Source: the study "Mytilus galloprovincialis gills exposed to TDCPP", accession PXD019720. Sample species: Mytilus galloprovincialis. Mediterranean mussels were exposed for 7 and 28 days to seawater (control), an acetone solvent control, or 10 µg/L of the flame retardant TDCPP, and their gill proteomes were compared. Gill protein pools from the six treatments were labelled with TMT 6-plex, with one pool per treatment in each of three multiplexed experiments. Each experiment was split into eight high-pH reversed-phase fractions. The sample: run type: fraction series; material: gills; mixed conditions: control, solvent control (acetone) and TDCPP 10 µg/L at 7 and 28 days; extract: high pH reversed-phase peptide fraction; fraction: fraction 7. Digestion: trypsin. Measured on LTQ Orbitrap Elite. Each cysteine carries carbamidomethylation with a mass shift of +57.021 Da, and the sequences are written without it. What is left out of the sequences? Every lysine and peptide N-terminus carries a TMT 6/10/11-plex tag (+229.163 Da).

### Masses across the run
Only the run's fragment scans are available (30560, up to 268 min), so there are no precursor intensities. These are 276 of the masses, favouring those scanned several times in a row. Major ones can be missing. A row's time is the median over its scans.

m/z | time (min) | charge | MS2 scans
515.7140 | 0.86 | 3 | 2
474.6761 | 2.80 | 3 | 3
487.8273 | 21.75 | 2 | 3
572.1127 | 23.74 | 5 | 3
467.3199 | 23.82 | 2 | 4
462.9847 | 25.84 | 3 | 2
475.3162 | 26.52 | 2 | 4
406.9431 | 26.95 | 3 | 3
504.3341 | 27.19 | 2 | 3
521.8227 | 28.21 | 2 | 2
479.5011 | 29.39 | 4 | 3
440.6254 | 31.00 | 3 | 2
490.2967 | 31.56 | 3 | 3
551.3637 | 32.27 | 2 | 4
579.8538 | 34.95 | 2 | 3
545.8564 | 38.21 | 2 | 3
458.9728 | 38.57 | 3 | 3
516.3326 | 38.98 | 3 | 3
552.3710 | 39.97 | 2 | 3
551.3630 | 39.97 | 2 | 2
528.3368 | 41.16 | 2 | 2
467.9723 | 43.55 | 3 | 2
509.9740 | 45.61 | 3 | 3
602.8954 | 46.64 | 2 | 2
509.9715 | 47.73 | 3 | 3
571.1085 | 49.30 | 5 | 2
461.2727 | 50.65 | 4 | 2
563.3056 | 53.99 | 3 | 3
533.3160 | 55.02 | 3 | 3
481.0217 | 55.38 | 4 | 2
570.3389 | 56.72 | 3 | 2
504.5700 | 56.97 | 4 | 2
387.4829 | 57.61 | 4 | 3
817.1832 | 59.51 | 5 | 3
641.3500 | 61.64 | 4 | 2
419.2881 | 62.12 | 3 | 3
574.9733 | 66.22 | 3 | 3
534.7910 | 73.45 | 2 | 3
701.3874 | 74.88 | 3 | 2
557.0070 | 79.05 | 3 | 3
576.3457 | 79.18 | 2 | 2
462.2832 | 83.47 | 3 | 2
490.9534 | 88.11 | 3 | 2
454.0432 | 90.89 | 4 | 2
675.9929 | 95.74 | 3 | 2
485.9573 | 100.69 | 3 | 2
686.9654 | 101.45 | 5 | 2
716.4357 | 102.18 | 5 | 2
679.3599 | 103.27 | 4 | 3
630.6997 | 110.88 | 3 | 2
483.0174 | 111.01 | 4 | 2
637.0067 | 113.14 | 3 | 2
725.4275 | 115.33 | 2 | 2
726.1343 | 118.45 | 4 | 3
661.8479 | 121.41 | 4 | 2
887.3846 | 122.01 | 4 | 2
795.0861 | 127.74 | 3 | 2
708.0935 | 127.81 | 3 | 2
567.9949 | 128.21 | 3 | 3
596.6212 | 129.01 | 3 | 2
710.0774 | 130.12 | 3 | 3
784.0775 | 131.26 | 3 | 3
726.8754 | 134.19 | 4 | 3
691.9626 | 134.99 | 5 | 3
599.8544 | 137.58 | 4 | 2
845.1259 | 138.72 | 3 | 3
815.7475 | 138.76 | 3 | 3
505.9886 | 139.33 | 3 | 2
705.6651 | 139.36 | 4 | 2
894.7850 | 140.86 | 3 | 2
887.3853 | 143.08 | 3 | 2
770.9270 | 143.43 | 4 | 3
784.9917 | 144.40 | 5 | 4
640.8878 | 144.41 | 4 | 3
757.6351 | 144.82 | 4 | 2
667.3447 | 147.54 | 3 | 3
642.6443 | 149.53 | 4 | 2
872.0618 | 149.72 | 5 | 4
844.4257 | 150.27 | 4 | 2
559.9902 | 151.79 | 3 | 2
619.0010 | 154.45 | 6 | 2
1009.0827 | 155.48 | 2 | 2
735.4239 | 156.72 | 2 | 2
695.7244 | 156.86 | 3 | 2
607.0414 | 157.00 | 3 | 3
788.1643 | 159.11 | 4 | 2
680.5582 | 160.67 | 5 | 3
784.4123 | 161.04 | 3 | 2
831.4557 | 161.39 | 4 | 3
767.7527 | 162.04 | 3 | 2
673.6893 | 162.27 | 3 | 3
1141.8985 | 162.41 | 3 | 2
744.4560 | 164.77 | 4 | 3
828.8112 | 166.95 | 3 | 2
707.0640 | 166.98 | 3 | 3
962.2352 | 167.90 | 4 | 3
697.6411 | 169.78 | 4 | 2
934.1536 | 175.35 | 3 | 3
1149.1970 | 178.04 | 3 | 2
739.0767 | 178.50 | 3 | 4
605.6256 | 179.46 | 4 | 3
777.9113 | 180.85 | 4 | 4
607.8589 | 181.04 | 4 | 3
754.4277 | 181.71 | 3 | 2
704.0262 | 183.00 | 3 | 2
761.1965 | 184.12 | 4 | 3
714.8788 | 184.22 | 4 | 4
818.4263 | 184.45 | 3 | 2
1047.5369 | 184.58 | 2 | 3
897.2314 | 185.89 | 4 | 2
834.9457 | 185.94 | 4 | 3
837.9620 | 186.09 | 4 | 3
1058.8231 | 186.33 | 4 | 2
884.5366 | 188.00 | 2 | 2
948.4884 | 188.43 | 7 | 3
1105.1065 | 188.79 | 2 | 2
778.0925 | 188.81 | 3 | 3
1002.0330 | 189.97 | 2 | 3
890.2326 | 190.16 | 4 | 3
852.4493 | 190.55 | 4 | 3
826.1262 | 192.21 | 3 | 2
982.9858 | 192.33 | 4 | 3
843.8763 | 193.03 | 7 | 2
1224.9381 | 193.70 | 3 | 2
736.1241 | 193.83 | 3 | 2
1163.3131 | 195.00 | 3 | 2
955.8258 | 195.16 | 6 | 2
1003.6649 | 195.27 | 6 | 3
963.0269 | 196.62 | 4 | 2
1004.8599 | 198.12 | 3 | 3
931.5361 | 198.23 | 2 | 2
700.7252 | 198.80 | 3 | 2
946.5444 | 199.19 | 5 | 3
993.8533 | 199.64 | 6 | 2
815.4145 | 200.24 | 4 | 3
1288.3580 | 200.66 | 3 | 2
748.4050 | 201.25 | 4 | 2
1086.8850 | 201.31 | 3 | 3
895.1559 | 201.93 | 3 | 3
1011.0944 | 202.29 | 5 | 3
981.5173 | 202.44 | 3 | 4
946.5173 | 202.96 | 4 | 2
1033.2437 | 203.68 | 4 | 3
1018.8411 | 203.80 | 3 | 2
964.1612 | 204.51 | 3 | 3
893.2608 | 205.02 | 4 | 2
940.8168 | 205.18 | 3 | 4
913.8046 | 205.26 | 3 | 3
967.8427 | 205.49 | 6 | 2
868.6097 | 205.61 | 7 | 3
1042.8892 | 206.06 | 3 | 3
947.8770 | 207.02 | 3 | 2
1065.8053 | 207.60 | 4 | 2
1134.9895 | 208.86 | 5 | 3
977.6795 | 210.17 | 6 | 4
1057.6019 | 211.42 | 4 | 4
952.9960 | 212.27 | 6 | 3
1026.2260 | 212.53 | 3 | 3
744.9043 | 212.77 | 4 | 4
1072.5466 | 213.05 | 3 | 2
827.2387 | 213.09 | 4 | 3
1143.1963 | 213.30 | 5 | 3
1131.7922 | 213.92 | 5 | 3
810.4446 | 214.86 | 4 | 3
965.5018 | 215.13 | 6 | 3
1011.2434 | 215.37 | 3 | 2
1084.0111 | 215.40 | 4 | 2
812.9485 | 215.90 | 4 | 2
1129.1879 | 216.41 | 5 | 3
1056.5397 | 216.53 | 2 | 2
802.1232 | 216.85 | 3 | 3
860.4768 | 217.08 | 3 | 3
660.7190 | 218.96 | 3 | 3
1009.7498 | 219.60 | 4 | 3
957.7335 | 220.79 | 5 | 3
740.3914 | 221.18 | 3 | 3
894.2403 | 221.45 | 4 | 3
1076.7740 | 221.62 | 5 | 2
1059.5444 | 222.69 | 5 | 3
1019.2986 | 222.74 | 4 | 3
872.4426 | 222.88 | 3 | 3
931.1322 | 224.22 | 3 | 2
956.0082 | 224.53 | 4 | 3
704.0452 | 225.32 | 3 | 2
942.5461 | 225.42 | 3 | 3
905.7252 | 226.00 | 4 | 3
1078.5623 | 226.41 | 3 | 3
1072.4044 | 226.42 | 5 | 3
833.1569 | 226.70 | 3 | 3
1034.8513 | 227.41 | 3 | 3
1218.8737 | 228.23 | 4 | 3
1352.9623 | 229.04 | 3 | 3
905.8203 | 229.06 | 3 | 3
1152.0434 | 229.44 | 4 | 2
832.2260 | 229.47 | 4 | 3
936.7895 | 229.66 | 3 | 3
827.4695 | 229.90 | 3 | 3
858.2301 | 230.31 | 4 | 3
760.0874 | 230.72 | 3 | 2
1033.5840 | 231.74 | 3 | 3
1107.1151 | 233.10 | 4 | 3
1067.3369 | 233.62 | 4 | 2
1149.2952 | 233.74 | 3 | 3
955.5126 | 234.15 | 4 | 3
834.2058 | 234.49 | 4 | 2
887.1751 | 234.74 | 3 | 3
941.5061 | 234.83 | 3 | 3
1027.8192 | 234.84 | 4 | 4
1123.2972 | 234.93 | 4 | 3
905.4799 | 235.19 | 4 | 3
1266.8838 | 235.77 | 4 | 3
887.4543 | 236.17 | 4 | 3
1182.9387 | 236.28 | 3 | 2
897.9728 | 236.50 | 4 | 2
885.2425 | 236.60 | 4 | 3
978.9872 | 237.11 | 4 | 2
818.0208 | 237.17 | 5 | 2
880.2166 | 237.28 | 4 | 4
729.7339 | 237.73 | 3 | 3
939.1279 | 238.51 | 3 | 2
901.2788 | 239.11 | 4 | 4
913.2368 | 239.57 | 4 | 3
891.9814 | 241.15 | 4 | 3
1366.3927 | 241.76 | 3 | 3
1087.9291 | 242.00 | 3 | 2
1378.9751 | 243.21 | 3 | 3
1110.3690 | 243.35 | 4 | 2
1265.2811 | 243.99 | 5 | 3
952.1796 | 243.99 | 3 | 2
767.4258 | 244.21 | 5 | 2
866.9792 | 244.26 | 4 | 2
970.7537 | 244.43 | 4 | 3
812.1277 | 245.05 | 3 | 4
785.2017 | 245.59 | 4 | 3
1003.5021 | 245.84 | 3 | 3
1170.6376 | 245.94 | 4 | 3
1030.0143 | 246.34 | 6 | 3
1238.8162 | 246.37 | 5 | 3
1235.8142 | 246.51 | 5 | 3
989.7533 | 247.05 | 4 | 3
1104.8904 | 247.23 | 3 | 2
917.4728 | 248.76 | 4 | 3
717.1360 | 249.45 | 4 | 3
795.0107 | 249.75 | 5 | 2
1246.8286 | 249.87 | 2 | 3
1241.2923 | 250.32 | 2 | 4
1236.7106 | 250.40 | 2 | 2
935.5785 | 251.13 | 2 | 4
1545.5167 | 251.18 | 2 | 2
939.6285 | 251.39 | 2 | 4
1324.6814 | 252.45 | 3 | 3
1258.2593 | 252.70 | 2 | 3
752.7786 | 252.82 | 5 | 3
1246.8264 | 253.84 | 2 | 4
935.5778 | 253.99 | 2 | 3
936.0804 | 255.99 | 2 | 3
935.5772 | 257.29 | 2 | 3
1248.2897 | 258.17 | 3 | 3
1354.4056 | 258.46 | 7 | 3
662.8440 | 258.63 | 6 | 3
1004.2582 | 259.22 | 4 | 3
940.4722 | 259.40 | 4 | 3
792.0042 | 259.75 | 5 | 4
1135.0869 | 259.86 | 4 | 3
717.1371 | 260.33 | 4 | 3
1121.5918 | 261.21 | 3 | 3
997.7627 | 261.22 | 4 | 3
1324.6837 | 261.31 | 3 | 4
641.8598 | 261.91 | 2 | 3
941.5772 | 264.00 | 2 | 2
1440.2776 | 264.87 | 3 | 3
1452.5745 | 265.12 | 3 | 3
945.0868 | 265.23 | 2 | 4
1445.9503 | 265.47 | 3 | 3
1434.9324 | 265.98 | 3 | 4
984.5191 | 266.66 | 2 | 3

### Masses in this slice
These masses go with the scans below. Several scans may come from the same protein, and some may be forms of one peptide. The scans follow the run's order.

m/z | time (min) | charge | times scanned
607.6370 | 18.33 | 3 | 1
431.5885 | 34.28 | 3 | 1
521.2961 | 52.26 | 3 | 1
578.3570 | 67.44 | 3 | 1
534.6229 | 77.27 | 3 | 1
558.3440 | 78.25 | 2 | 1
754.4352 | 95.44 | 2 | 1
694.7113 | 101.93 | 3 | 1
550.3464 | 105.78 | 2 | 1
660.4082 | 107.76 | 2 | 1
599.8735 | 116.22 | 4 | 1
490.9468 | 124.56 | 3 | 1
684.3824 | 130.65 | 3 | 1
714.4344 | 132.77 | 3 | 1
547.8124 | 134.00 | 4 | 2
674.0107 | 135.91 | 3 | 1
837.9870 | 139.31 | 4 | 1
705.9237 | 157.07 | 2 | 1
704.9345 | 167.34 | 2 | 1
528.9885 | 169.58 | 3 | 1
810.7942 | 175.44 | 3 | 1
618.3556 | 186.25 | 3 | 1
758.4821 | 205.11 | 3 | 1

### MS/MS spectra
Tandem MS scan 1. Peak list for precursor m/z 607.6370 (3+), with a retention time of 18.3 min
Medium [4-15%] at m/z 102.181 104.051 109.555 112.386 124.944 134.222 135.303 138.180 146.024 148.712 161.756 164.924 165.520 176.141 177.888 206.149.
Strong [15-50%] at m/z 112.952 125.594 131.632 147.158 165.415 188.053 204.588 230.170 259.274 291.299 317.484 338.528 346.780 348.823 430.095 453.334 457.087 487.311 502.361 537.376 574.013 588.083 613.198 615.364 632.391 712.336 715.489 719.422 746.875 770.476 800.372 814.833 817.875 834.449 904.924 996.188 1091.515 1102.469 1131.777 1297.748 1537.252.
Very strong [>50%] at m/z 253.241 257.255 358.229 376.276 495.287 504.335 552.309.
Peaks accounted for: 376.28 -> y1 +K; 504.34 -> y2 +Q; 632.39 -> y3 +Q; 719.42 -> y4 +S; 834.45 -> y5 +D; 358.23 -> b1 +Q; 495.29 -> b2 +H; 552.31 -> b3 +G; 712.34 -> b4 +C; 1102.47 -> b8; 487.31 -> y2-17; 615.36 -> y3-17; 230.17 -> whole tag
Matches:
  QHGCTSSDSQQK | 99%
Source protein: ADP-ribosylation factor GTPase-activating protein 2/3 (MGAL_10B027354, A0A8B6GV74)

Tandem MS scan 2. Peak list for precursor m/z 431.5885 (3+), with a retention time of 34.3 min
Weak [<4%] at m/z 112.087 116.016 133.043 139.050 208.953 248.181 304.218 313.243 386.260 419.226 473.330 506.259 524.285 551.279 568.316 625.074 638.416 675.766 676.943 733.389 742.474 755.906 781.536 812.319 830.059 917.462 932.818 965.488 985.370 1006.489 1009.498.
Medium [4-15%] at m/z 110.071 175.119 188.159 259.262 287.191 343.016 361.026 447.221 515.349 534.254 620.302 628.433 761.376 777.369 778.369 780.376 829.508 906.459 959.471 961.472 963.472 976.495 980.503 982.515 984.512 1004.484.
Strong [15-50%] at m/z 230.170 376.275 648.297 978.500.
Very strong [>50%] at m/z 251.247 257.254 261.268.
Peaks accounted for: 376.28 -> y1 +K; 287.19 -> b1 +G; 447.22 -> b2 +C; 534.25 -> b3 +S; 648.30 -> b4 +N; 761.38 -> b5 +L; 515.35 -> y2-17; 628.43 -> y3-17; 742.47 -> y4-17; 829.51 -> y5-17; 419.23 -> a2; 506.26 -> a3; 620.30 -> a4; 733.39 -> a5; 112.09 -> R-17 immonium; 133.04 -> C(cam) immonium; 230.17 -> whole tag
Matches:
  GCSNLRK | 90%
Source protein: C-1-tetrahydrofolate synthase, cytoplasmic (MGAL_10B025990, A0A8B6GBK5)

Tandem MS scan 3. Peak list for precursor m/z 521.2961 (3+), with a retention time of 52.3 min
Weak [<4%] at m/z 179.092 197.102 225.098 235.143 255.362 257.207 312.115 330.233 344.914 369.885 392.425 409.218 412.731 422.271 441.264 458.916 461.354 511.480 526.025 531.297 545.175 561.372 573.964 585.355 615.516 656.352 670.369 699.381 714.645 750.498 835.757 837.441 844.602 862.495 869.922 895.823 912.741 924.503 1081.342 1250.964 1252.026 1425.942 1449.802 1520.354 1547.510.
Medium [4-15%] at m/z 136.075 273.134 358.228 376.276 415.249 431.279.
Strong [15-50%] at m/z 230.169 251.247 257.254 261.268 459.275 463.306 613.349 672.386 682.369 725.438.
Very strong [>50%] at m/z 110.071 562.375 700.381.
Peaks accounted for: 376.28 -> y1 +K; 463.31 -> y2 +S; 562.38 -> y3 +V; 725.44 -> y4 +Y; 862.50 -> y5 +H; 358.23 -> b2 +GA; 459.28 -> b3 +T; 613.35 -> b5 +PG; 700.38 -> b6 +S; 837.44 -> b7 +H; 441.26 -> b3-18; 682.37 -> b6-18; 330.23 -> a2; 431.28 -> a3; 585.36 -> a5; 672.39 -> a6; 197.10 -> int SH-28; 225.10 -> int SH; 110.07 -> H immonium; 136.08 -> Y immonium; 230.17 -> whole tag
Matches:
  GATPGSHYVSK | 99%
Source protein: Heterogeneous nuclear ribonucleoprotein F/H (MGAL_10B079349, A0A8B6DV60)

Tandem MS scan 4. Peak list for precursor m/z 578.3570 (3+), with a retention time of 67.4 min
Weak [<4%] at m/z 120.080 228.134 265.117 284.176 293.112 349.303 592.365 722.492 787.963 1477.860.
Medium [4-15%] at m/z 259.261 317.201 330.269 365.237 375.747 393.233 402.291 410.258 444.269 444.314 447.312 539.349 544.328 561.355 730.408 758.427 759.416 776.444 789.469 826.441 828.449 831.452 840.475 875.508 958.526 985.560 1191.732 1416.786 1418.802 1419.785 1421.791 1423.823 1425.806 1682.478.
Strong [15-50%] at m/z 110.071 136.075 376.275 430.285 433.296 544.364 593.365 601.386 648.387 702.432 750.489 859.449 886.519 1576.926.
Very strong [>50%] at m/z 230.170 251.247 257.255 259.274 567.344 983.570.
Peaks accounted for: 376.28 -> y1 +K; 447.31 -> y2 +A; 544.36 -> y3 +P; 601.39 -> y4 +G; 702.43 -> y5 +T; 789.47 -> y6 +S; 886.52 -> y7 +P; 983.57 -> y8 +P; 393.23 -> b1 +Y; 750.49 -> b2 +K; 375.75 -> b2(2+); 430.29 -> y2-17; 365.24 -> a1; 722.49 -> a2; 136.08 -> Y immonium; 230.17 -> whole tag
Matches:
  YKPPSTGPAK | 99%
Source protein: Domain of unknown function with conserved HDNR motif domain-containing protein (MGAL_10B047420, A0A8B6EUB7)

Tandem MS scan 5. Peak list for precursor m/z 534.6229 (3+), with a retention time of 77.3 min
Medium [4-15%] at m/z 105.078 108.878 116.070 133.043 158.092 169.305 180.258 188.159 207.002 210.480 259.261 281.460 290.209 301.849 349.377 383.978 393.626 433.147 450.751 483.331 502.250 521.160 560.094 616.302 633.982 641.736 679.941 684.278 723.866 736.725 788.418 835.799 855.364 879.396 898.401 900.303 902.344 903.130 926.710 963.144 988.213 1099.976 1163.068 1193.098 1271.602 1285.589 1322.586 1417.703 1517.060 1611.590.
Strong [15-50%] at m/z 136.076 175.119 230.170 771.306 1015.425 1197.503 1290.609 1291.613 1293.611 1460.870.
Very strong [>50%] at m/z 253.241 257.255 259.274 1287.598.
Peaks accounted for: 175.12 -> y1 +R; 684.28 -> y5; 771.31 -> y6 +S; 902.34 -> y7 +M; 1015.43 -> y8 +L; 158.09 -> y1-17; 433.15 -> y3-17; 133.04 -> C(cam) immonium; 136.08 -> Y immonium; 230.17 -> whole tag
Matches:
  KLMSAYCDR | 90%
Source protein: Small ubiquitin-related modifier (MGAL_10B028071, A0A8B6BTU3)

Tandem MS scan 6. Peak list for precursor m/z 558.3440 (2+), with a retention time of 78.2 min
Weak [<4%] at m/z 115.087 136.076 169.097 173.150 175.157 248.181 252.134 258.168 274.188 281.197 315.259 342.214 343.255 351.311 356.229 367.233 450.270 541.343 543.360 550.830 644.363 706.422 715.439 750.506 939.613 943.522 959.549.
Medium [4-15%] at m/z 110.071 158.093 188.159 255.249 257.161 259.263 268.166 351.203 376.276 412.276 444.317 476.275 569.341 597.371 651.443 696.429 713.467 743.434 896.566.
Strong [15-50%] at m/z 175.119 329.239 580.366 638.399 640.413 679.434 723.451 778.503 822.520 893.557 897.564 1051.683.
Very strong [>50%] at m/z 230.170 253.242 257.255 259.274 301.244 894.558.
Peaks accounted for: 175.12 -> y1 +R; 274.19 -> y2 +V; 543.36 -> y5 +AVV; 640.41 -> y6 +P; 329.24 -> b1 +V; 476.28 -> b2 +M[Oxidation]; 644.36 -> b4 +PA; 743.43 -> b5 +V; 158.09 -> y1-17; 257.16 -> y2-17; 356.23 -> y3-17; 723.45 -> y7-64; 412.28 -> b2-64; 580.37 -> b4-64; 679.43 -> b5-64; 778.50 -> b6-64; 301.24 -> a1; 715.44 -> a5; 230.17 -> whole tag
Matches:
  VM[Oxidation]PAVVVR | 99%
Source protein: Large ribosomal subunit protein uL14 (AM593_04477, A0A3R5Q2L8)

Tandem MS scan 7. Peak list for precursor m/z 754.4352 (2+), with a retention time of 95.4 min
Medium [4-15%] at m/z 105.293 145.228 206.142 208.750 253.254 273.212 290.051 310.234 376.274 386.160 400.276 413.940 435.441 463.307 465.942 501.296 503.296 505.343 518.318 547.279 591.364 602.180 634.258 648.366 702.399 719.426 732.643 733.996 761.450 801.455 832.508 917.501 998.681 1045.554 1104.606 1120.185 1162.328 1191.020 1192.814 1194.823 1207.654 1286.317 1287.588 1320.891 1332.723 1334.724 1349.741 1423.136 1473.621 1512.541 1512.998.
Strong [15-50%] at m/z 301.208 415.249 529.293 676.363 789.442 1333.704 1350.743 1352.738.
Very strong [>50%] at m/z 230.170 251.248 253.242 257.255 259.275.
Peaks accounted for: 376.27 -> y1 +K; 463.31 -> y2 +S; 591.36 -> y3 +Q; 719.43 -> y4 +Q; 832.51 -> y5 +L; 1207.65 -> y8 +NNF; 301.21 -> b1 +A; 415.25 -> b2 +N; 529.29 -> b3 +N; 676.36 -> b4 +F; 789.44 -> b5 +L; 917.50 -> b6 +Q; 1045.55 -> b7 +Q; 702.40 -> y4-17; 273.21 -> a1; 501.30 -> a3; 648.37 -> a4; 761.45 -> a5; 230.17 -> whole tag
Matches:
  ANNFLQQSK | 99%
Source protein: VWFA domain-containing protein (MGAL_10B018349, A0A8B6BZC7)

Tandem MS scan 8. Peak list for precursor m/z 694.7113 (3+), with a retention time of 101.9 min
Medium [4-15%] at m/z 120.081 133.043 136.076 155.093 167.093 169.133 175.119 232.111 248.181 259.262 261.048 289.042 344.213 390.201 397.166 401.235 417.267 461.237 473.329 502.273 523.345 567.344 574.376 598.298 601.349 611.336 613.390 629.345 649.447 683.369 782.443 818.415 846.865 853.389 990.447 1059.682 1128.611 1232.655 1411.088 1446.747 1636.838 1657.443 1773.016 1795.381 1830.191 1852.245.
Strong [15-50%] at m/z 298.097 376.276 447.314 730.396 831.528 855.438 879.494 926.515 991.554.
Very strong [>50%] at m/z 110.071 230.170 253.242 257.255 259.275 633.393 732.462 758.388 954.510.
Peaks accounted for: 376.28 -> y1 +K; 447.31 -> y2 +A; 633.39 -> y3 +W; 732.46 -> y4 +V; 831.53 -> y5 +V; 991.55 -> y6 +C; 1128.61 -> y7 +H; 344.21 -> b1 +N; 629.35 -> b4 +TPS; 758.39 -> b5 +E; 855.44 -> b6 +P; 954.51 -> b7 +V; 818.42 -> b12(2+); 611.34 -> b4-18; 417.27 -> a2; 601.35 -> a4; 730.40 -> a5; 926.52 -> a7; 298.10 -> int HC; 397.17 -> int VHC; 110.07 -> H immonium; 133.04 -> C(cam) immonium; 230.17 -> whole tag
Matches:
  NTPSEPVHCVVWAK | 99%
Source protein: SUMO-activating enzyme subunit (MGAL_10B038959, A0A8B6ET84)

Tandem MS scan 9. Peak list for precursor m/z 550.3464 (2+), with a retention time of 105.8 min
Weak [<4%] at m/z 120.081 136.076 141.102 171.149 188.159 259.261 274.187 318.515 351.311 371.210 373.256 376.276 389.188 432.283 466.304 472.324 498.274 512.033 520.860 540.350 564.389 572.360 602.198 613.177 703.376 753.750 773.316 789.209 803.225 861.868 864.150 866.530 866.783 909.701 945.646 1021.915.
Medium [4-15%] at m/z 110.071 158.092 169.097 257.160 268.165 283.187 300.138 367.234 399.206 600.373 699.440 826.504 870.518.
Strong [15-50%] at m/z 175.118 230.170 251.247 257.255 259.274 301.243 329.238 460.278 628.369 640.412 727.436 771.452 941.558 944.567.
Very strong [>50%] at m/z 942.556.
Compared with scan 6, the neutral mass is about 16.00 Da lighter. The peaks in common include that scan's b1, y1, y2 and y6. Shifted by that mass: scan 6's b2 to 460.28, b4 to 628.37, b5 to 727.44.
Peaks accounted for: 175.12 -> y1 +R; 274.19 -> y2 +V; 373.26 -> y3 +V; 472.32 -> y4 +V; 640.41 -> y6 +PA; 771.45 -> y7 +M; 329.24 -> b1 +V; 460.28 -> b2 +M; 628.37 -> b4 +PA; 727.44 -> b5 +V; 826.50 -> b6 +V; 158.09 -> y1-17; 257.16 -> y2-17; 301.24 -> a1; 432.28 -> a2; 600.37 -> a4; 699.44 -> a5; 268.17 -> int PAV; 300.14 -> int MPA; 367.23 -> int PAVV; 399.21 -> int MPAV; 466.30 -> int PAVVV; 230.17 -> whole tag
Matches:
  VMPAVVVR | 99%
Source protein: Large ribosomal subunit protein uL14 (AM593_04477, A0A3R5Q2L8)

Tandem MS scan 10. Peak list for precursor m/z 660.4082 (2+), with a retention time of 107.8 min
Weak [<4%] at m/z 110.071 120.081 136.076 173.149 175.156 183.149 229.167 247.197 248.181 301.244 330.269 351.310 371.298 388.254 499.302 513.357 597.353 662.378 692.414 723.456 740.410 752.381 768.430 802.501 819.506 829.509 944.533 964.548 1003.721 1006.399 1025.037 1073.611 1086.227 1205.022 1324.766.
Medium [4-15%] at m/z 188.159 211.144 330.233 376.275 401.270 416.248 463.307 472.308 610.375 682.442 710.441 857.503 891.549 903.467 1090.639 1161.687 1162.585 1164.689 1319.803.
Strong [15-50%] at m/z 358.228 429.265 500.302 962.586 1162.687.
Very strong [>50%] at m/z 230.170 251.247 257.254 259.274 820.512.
Peaks accounted for: 376.28 -> y1 +K; 463.31 -> y2 +S; 610.38 -> y3 +F; 723.46 -> y4 +L; 820.51 -> y5 +P; 891.55 -> y6 +A; 962.59 -> y7 +A; 358.23 -> b1 +Q; 429.27 -> b2 +A; 500.30 -> b3 +A; 597.35 -> b4 +P; 710.44 -> b5 +L; 857.50 -> b6 +F; 944.53 -> b7 +S; 802.50 -> y5-18; 330.23 -> a1; 401.27 -> a2; 472.31 -> a3; 682.44 -> a5; 829.51 -> a6; 1319.80 -> prec; 120.08 -> F immonium; 230.17 -> whole tag
Matches:
  QAAPLFSK | 99%
Source protein: Apoptosis inhibitor 5 (MGAL_10B004225, A0A8B6BZA9)

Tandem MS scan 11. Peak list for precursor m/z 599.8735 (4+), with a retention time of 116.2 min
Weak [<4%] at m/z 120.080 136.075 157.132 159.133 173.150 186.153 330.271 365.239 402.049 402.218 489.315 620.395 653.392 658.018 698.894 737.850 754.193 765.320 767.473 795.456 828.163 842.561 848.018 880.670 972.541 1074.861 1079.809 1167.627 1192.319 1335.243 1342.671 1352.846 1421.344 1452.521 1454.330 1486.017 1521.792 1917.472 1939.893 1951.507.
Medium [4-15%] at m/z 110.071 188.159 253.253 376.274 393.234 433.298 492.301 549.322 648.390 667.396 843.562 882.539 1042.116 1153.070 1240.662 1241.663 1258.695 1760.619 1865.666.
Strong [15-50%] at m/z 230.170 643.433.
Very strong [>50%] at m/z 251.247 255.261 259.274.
Peaks accounted for: 376.27 -> y1 +K; 433.30 -> y2 +G; 643.43 -> y4 +PL; 393.23 -> b1 +Y; 492.30 -> b2 +V; 549.32 -> b3 +G; 648.39 -> b4 +V; 795.46 -> b5 +F; 698.89 -> b8(2+) +KED; 365.24 -> a1; 620.40 -> a4; 120.08 -> F immonium; 136.08 -> Y immonium; 230.17 -> whole tag
Matches:
  YVGVFKEDKPLGK | 99%
Source protein: Radial spoke head 1 homolog (MGAL_10B001811, A0A8B6D4J4)

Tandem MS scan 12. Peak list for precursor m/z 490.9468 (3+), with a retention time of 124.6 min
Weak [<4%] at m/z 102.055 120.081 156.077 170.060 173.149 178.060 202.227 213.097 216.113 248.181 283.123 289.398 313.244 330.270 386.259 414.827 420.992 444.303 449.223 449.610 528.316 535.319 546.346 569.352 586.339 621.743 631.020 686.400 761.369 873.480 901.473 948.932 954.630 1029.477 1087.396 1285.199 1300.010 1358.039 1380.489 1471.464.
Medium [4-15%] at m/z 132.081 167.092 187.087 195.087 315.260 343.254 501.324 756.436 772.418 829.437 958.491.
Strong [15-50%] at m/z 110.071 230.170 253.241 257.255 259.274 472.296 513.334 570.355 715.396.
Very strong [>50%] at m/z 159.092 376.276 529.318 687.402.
Peaks accounted for: 376.28 -> y1 +K; 513.33 -> y2 +H; 570.36 -> y3 +G; 756.44 -> y4 +W; 343.25 -> b1 +L; 472.30 -> b2 +E; 529.32 -> b3 +G; 715.40 -> b4 +W; 901.47 -> b5 +W; 958.49 -> b6 +G; 315.26 -> a1; 444.30 -> a2; 501.32 -> a3; 687.40 -> a4; 873.48 -> a5; 167.09 -> int GH-28; 195.09 -> int GH; 102.06 -> E immonium; 110.07 -> H immonium; 159.09 -> W immonium; 230.17 -> whole tag
Matches:
  LEGWWGHK | 99%
Source protein: Kynureninase (KYNU, A0A8B6D2X9)

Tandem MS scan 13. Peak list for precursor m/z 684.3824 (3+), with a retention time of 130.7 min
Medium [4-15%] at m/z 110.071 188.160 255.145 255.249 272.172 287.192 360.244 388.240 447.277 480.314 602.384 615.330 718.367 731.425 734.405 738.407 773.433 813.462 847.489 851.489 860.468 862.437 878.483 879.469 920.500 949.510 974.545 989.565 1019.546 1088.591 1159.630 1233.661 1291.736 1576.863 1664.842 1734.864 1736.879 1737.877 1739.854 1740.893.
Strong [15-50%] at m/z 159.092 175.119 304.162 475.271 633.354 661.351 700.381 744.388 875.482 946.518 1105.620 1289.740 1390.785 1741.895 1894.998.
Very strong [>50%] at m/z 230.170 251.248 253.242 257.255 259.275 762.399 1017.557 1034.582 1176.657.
Peaks accounted for: 175.12 -> y1 +R; 304.16 -> y2 +E; 1034.58 -> y6; 1105.62 -> y7 +A; 1176.66 -> y8 +A; 1289.74 -> y9 +L; 1390.79 -> y10 +T; 1576.86 -> y11 +W; 287.19 -> b1 +G; 388.24 -> b2 +T; 475.27 -> b3 +S; 661.35 -> b4 +W; 762.40 -> b5 +T; 875.48 -> b6 +L; 946.52 -> b7 +A; 1017.56 -> b8 +A; 773.43 -> y4-17; 920.50 -> y5-17; 1088.59 -> y7-17; 1159.63 -> y8-17; 744.39 -> b5-18; 360.24 -> a2; 447.28 -> a3; 633.35 -> a4; 734.41 -> a5; 847.49 -> a6; 989.57 -> a8; 602.38 -> int PFK; 731.43 -> int PFKE; 860.47 -> int PFKEE; 159.09 -> W immonium; 230.17 -> whole tag
Matches:
  GTSWTLAAPFKEER | 99%
Source protein: Dynein axonemal heavy chain (MGAL_10B087308, A0A8B6GAC4)

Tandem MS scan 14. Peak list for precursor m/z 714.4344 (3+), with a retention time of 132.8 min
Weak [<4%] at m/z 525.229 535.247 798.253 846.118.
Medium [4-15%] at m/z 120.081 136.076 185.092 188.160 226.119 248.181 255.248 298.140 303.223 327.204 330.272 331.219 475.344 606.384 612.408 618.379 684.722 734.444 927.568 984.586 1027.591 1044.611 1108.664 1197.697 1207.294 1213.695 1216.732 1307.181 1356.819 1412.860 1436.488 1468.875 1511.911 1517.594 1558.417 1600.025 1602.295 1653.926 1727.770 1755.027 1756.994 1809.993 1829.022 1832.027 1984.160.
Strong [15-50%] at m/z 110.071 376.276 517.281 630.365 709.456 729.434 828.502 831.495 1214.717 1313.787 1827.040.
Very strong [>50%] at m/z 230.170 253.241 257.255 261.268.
Peaks accounted for: 376.28 -> y1 +K; 475.34 -> y2 +V; 606.38 -> y3 +M; 734.44 -> y4 +Q; 831.50 -> y5 +P; 1044.61 -> y7 +GR; 1214.72 -> y9 +GI; 1313.79 -> y10 +V; 1412.86 -> y11 +V; 1511.91 -> y12 +V; 331.22 -> b1 +T; 517.28 -> b3 +AD; 630.37 -> b4 +I; 729.43 -> b5 +V; 828.50 -> b6 +V; 927.57 -> b7 +V; 984.59 -> b8 +G; 1027.59 -> y7-17; 1197.70 -> y9-17; 303.22 -> a1; 327.20 -> int VGIG; 230.17 -> whole tag
Matches:
  TADIVVVGIGRPQMVK | 99%
Source protein: C-1-tetrahydrofolate synthase, cytoplasmic (MGAL_10B025990, A0A8B6GBK5)

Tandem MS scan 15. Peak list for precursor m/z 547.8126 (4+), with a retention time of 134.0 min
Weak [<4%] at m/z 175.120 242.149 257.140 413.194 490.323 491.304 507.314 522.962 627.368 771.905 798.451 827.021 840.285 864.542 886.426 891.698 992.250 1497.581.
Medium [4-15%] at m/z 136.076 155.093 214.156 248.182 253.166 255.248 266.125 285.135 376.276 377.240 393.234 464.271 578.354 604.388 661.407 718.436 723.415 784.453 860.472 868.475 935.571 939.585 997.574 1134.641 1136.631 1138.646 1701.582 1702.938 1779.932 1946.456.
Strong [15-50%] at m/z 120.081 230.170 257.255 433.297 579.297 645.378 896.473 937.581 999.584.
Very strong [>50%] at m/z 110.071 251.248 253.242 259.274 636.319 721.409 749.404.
Peaks accounted for: 376.28 -> y1 +K; 433.30 -> y2 +G; 645.38 -> y4 +PD; 578.35 -> y8(2+); 393.23 -> b1 +Y; 464.27 -> b2 +A; 579.30 -> b3 +D; 636.32 -> b4 +G; 749.40 -> b5 +L; 896.47 -> b6 +F; 627.37 -> y4-18; 784.45 -> y5-17; 721.41 -> a5; 868.48 -> a6; 214.16 -> int QI-28; 242.15 -> int QI; 257.14 -> int FH-28; 266.13 -> int HQ; 285.14 -> int FH; 413.19 -> int FHQ; 110.07 -> H immonium; 120.08 -> F immonium; 136.08 -> Y immonium; 230.17 -> whole tag
Matches:
  YADGLFHQILRPDGK | 99%
Source protein: VWFA domain-containing protein (MGAL_10B018349, A0A8B6BZC7)

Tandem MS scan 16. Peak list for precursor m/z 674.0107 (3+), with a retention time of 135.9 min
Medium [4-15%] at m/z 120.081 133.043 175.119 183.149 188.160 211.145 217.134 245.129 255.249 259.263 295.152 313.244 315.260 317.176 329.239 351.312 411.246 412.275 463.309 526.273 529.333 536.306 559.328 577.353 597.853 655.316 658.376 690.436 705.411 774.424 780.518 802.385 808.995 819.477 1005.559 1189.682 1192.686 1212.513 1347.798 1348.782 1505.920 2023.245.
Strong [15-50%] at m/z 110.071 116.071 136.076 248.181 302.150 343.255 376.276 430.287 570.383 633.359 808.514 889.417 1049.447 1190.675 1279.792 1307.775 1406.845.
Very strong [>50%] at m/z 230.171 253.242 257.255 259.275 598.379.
Peaks accounted for: 175.12 -> y1 +R; 411.25 -> y3 +VH; 526.27 -> y4 +D; 655.32 -> y5 +E; 802.39 -> y6 +F; 889.42 -> y7 +S; 1049.45 -> y8 +C; 1212.51 -> y9 +Y; 343.26 -> b1 +I; 430.29 -> b2 +S; 598.38 -> b4 +PA; 808.51 -> b6 +PL; 295.15 -> y2-17; 412.28 -> b2-18; 315.26 -> a1; 570.38 -> a4; 780.52 -> a6; 110.07 -> H immonium; 120.08 -> F immonium; 133.04 -> C(cam) immonium; 136.08 -> Y immonium; 230.17 -> whole tag
Matches:
  ISPAPLYCSFEDVHR | 99%
Source protein: Kynureninase (KYNU, A0A8B6D2X9)

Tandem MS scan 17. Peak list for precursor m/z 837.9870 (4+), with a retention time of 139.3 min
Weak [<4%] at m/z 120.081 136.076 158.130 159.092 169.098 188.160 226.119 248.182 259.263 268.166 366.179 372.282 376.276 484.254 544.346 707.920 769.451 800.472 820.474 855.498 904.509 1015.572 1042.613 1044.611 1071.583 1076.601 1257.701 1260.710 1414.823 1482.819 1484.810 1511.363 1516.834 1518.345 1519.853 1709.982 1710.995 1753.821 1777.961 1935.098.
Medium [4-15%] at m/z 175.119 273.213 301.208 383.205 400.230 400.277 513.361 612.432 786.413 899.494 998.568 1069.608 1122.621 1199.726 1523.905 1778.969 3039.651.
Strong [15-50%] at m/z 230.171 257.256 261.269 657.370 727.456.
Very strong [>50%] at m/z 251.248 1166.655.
Peaks accounted for: 175.12 -> y1 +R; 400.23 -> y3 +PQ; 657.37 -> y6 +GVT; 786.41 -> y7 +E; 899.49 -> y8 +I; 998.57 -> y9 +V; 1069.61 -> y10 +A; 1166.66 -> y11 +P; 1523.91 -> y12 +K; 1709.98 -> y13 +W; 855.50 -> y13(2+); 1935.10 -> y15 +PQ; 301.21 -> b1 +A; 400.28 -> b2 +V; 513.36 -> b3 +L; 612.43 -> b4 +V; 727.46 -> b5 +D; 1414.82 -> b9; 707.92 -> b9(2+); 820.47 -> b11(2+) +PQ; 383.21 -> y3-17; 484.25 -> y4-17; 904.51 -> b12-18(2+); 273.21 -> a1; 372.28 -> a2; 169.10 -> int PA; 226.12 -> int PQ; 268.17 -> int PAV; 544.35 -> int WK; 159.09 -> W immonium; 230.17 -> whole tag; 1711.00 -> y13 iso1
Matches:
  AVLVDKDQSPQWKPAVIEGVTPQR | 99%
Source protein: 3-hydroxyisobutyryl-CoA hydrolase, mitochondrial (MGAL_10B003007, A0A8B6DLS0)

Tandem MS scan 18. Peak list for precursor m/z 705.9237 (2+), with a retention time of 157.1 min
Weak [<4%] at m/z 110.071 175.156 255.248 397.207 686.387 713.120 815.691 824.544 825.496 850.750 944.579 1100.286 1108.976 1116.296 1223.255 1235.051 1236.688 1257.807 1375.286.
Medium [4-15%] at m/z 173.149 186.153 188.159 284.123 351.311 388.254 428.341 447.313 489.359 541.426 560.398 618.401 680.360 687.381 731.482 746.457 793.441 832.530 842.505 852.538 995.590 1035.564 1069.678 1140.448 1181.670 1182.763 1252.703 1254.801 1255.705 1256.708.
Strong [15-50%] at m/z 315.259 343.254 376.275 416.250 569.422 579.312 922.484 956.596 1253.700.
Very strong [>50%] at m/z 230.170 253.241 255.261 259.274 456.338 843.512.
Peaks accounted for: 376.28 -> y1 +K; 489.36 -> y2 +I; 618.40 -> y3 +E; 731.48 -> y4 +L; 832.53 -> y5 +T; 995.59 -> y6 +Y; 416.25 -> b1 +W; 579.31 -> b2 +Y; 680.36 -> b3 +T; 793.44 -> b4 +L; 922.48 -> b5 +E; 1035.56 -> b6 +I; 388.25 -> a1; 230.17 -> whole tag
Matches:
  WYTLEIK | 99%
Source protein: Ig-like domain-containing protein (MGAL_10B033391, A0A8B6F4R8)

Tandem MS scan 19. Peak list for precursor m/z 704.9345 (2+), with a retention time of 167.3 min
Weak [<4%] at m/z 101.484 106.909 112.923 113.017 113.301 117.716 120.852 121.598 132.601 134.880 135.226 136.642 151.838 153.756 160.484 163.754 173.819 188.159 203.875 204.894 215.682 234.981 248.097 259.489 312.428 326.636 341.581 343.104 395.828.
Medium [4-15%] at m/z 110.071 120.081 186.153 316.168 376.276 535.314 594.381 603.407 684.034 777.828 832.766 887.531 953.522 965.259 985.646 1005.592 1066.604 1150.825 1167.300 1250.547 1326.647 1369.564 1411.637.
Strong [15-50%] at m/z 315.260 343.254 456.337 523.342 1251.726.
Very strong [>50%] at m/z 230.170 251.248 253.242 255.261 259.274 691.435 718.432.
Peaks accounted for: 376.28 -> y1 +K; 523.34 -> y2 +F; 594.38 -> y3 +A; 691.44 -> y4 +P; 953.52 -> y6 +FD; 1066.60 -> y7 +I; 343.25 -> b1 +I; 456.34 -> b2 +I; 603.41 -> b3 +F; 718.43 -> b4 +D; 315.26 -> a1; 316.17 -> int PAF; 120.08 -> F immonium; 230.17 -> whole tag
Matches:
  IIFDPAFK | 99%
Source protein: Dynein axonemal heavy chain (MGAL_10B087308, A0A8B6GAC4)

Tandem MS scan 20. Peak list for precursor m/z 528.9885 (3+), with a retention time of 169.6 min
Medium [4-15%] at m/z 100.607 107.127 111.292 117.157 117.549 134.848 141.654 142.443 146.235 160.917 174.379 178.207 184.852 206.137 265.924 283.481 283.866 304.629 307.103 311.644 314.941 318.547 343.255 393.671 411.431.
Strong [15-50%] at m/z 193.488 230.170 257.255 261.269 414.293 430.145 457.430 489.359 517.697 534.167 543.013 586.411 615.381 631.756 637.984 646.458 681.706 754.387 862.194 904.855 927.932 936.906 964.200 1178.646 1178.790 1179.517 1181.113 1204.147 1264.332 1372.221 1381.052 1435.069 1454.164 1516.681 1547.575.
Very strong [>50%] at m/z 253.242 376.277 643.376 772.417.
Peaks accounted for: 376.28 -> y1 +K; 489.36 -> y2 +L; 586.41 -> y3 +P; 643.38 -> b3 +WNL; 772.42 -> b4 +E; 615.38 -> a3; 230.17 -> whole tag
Matches:
  WNLELNPLK | 98%
Source protein: C-1-tetrahydrofolate synthase, cytoplasmic (MGAL_10B025990, A0A8B6GBK5)

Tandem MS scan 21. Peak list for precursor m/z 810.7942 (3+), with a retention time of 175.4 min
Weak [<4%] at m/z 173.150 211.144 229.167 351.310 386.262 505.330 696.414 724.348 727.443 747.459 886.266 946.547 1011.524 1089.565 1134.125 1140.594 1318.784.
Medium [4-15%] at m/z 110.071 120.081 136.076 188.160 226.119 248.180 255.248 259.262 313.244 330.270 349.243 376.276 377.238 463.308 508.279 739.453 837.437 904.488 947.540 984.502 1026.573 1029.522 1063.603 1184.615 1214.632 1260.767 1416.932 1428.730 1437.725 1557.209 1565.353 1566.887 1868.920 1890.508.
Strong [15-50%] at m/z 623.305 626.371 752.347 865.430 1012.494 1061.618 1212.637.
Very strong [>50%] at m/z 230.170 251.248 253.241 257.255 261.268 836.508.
Peaks accounted for: 376.28 -> y1 +K; 463.31 -> y2 +S; 626.37 -> y3 +Y; 739.45 -> y4 +L; 836.51 -> y5 +P; 1061.62 -> y7 +PQ; 377.24 -> b1 +F; 508.28 -> b2 +M; 623.31 -> b3 +D; 752.35 -> b4 +E; 865.43 -> b5 +L; 1012.49 -> b6 +F; 946.55 -> y6-18; 947.54 -> y6-17; 349.24 -> a1; 724.35 -> a4; 837.44 -> a5; 984.50 -> a6; 747.46 -> int ELFK; 120.08 -> F immonium; 136.08 -> Y immonium; 230.17 -> whole tag
Matches:
  FMDELFKPQPLYSK | 99%
Source protein: Protein OSCP1 (MGAL_10B016273, A0A8B6ETI3)

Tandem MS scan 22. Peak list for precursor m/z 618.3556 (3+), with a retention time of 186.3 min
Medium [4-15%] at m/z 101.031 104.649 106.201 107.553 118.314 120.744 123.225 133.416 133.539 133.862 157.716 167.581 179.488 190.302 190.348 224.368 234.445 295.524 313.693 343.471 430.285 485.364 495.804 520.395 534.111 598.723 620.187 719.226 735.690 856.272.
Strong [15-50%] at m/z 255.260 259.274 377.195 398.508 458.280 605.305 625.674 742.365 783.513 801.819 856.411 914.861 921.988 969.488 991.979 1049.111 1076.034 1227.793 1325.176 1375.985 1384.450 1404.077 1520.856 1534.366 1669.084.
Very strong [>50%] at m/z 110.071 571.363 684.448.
Peaks accounted for: 377.20 -> y3 +AMR; 605.31 -> y5 +LD; 742.37 -> y6 +H; 856.41 -> y7 +N; 969.49 -> y8 +L; 458.28 -> b2 +DI; 571.36 -> b3 +I; 684.45 -> b4 +L; 783.51 -> b5 +V; 430.29 -> a2; 110.07 -> H immonium
Matches:
  DIILVTLNHLDAMR | 99%
Source protein: Protein OSCP1 (MGAL_10B016273, A0A8B6ETI3)

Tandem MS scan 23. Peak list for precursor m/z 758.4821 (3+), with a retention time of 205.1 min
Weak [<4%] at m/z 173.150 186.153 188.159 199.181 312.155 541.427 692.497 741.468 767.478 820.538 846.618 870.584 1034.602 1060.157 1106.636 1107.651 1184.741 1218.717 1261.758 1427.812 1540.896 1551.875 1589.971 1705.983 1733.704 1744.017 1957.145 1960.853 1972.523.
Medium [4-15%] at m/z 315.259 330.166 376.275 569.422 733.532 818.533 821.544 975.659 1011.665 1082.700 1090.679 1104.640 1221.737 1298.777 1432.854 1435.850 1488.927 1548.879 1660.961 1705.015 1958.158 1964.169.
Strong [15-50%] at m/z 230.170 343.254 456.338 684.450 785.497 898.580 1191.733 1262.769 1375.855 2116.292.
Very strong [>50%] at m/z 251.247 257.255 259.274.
Peaks accounted for: 376.28 -> y1 +K; 733.53 -> y2 +K; 846.62 -> y3 +L; 975.66 -> y4 +E; 1090.68 -> y5 +D; 1191.73 -> y6 +T; 1262.77 -> y7 +A; 1375.86 -> y8 +L; 1488.93 -> y9 +L; 1705.02 -> y11 +DT; 343.25 -> b1 +L; 456.34 -> b2 +L; 569.42 -> b3 +L; 684.45 -> b4 +D; 785.50 -> b5 +T; 898.58 -> b6 +L; 1011.67 -> b7 +L; 1082.70 -> b8 +A; 1298.78 -> b10 +TD; 1427.81 -> b11 +E; 1540.90 -> b12 +L; 767.48 -> b5-18; 315.26 -> a1; 541.43 -> a3; 870.58 -> a6; 312.16 -> int LDT-18; 330.17 -> int LDT; 230.17 -> whole tag
Matches:
  LLLDTLLATDELKK | 99%
Source protein: Uncharacterized protein (MGAL_10B051142, A0A8B6FGN6)

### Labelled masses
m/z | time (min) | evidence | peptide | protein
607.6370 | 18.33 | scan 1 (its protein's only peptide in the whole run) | QHGCTSSDSQQK | ADP-ribosylation factor GTPase-activating protein 2/3 (A0A8B6GV74) (rests on one peptide)
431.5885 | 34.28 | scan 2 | GCSNLRK | C-1-tetrahydrofolate synthase, cytoplasmic (A0A8B6GBK5)
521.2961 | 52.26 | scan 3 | GATPGSHYVSK | Heterogeneous nuclear ribonucleoprotein F/H (A0A8B6DV60)
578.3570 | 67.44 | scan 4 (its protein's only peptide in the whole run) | YKPPSTGPAK | Domain of unknown function with conserved HDNR motif domain-containing protein (A0A8B6EUB7) (rests on one peptide)
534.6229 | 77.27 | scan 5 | KLMSAYCDR | Small ubiquitin-related modifier (A0A8B6BTU3)
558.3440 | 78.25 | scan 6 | VM[Oxidation]PAVVVR | Large ribosomal subunit protein uL14 (A0A3R5Q2L8)
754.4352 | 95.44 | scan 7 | ANNFLQQSK | VWFA domain-containing protein (A0A8B6BZC7)
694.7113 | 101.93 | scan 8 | NTPSEPVHCVVWAK | SUMO-activating enzyme subunit (A0A8B6ET84)
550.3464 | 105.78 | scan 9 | VMPAVVVR | Large ribosomal subunit protein uL14 (A0A3R5Q2L8)
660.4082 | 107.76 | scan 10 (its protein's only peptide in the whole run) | QAAPLFSK | Apoptosis inhibitor 5 (A0A8B6BZA9) (rests on one peptide)
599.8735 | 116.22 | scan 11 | YVGVFKEDKPLGK | Radial spoke head 1 homolog (A0A8B6D4J4)
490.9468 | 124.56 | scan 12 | LEGWWGHK | KYNU
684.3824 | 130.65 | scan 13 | GTSWTLAAPFKEER | Dynein axonemal heavy chain (A0A8B6GAC4)
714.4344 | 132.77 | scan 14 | TADIVVVGIGRPQMVK | C-1-tetrahydrofolate synthase, cytoplasmic (A0A8B6GBK5)
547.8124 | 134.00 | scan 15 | YADGLFHQILRPDGK | VWFA domain-containing protein (A0A8B6BZC7)
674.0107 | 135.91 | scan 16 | ISPAPLYCSFEDVHR | KYNU
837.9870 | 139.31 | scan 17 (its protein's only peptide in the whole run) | AVLVDKDQSPQWKPAVIEGVTPQR | 3-hydroxyisobutyryl-CoA hydrolase, mitochondrial (A0A8B6DLS0) (rests on one peptide)
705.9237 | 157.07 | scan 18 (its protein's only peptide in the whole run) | WYTLEIK | Ig-like domain-containing protein (A0A8B6F4R8) (rests on one peptide)
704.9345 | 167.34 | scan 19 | IIFDPAFK | Dynein axonemal heavy chain (A0A8B6GAC4)
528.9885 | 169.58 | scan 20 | WNLELNPLK | C-1-tetrahydrofolate synthase, cytoplasmic (A0A8B6GBK5)
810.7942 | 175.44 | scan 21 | FMDELFKPQPLYSK | Protein OSCP1 (A0A8B6ETI3)
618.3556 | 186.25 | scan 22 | DIILVTLNHLDAMR | Protein OSCP1 (A0A8B6ETI3)
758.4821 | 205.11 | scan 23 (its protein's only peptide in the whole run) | LLLDTLLATDELKK | Uncharacterized protein (A0A8B6FGN6) (rests on one peptide)

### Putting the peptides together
- Scans 2, 14 and 20: 3 peptides of C-1-tetrahydrofolate synthase, cytoplasmic (MGAL_10B025990, A0A8B6GBK5). These scans cover residues 206-221, 301-309 and 732-738 of its 933 residues.
- Scans 7 and 15: 2 peptides of VWFA domain-containing protein (MGAL_10B018349, A0A8B6BZC7). These scans cover residues 115-129 and 1077-1085 of its 1205 residues.
- Scans 12 and 16: 2 peptides of Kynureninase (KYNU, A0A8B6D2X9). These scans cover residues 309-316 and 450-464 of its 482 residues.
- Scans 13 and 19: 2 peptides of Dynein axonemal heavy chain (MGAL_10B087308, A0A8B6GAC4). These scans cover residues 54-67 and 445-452 of its 722 residues.
- Scans 21 and 22: 2 peptides of Protein OSCP1 (MGAL_10B016273, A0A8B6ETI3). These scans cover residues 51-64 and 110-123 of its 156 residues.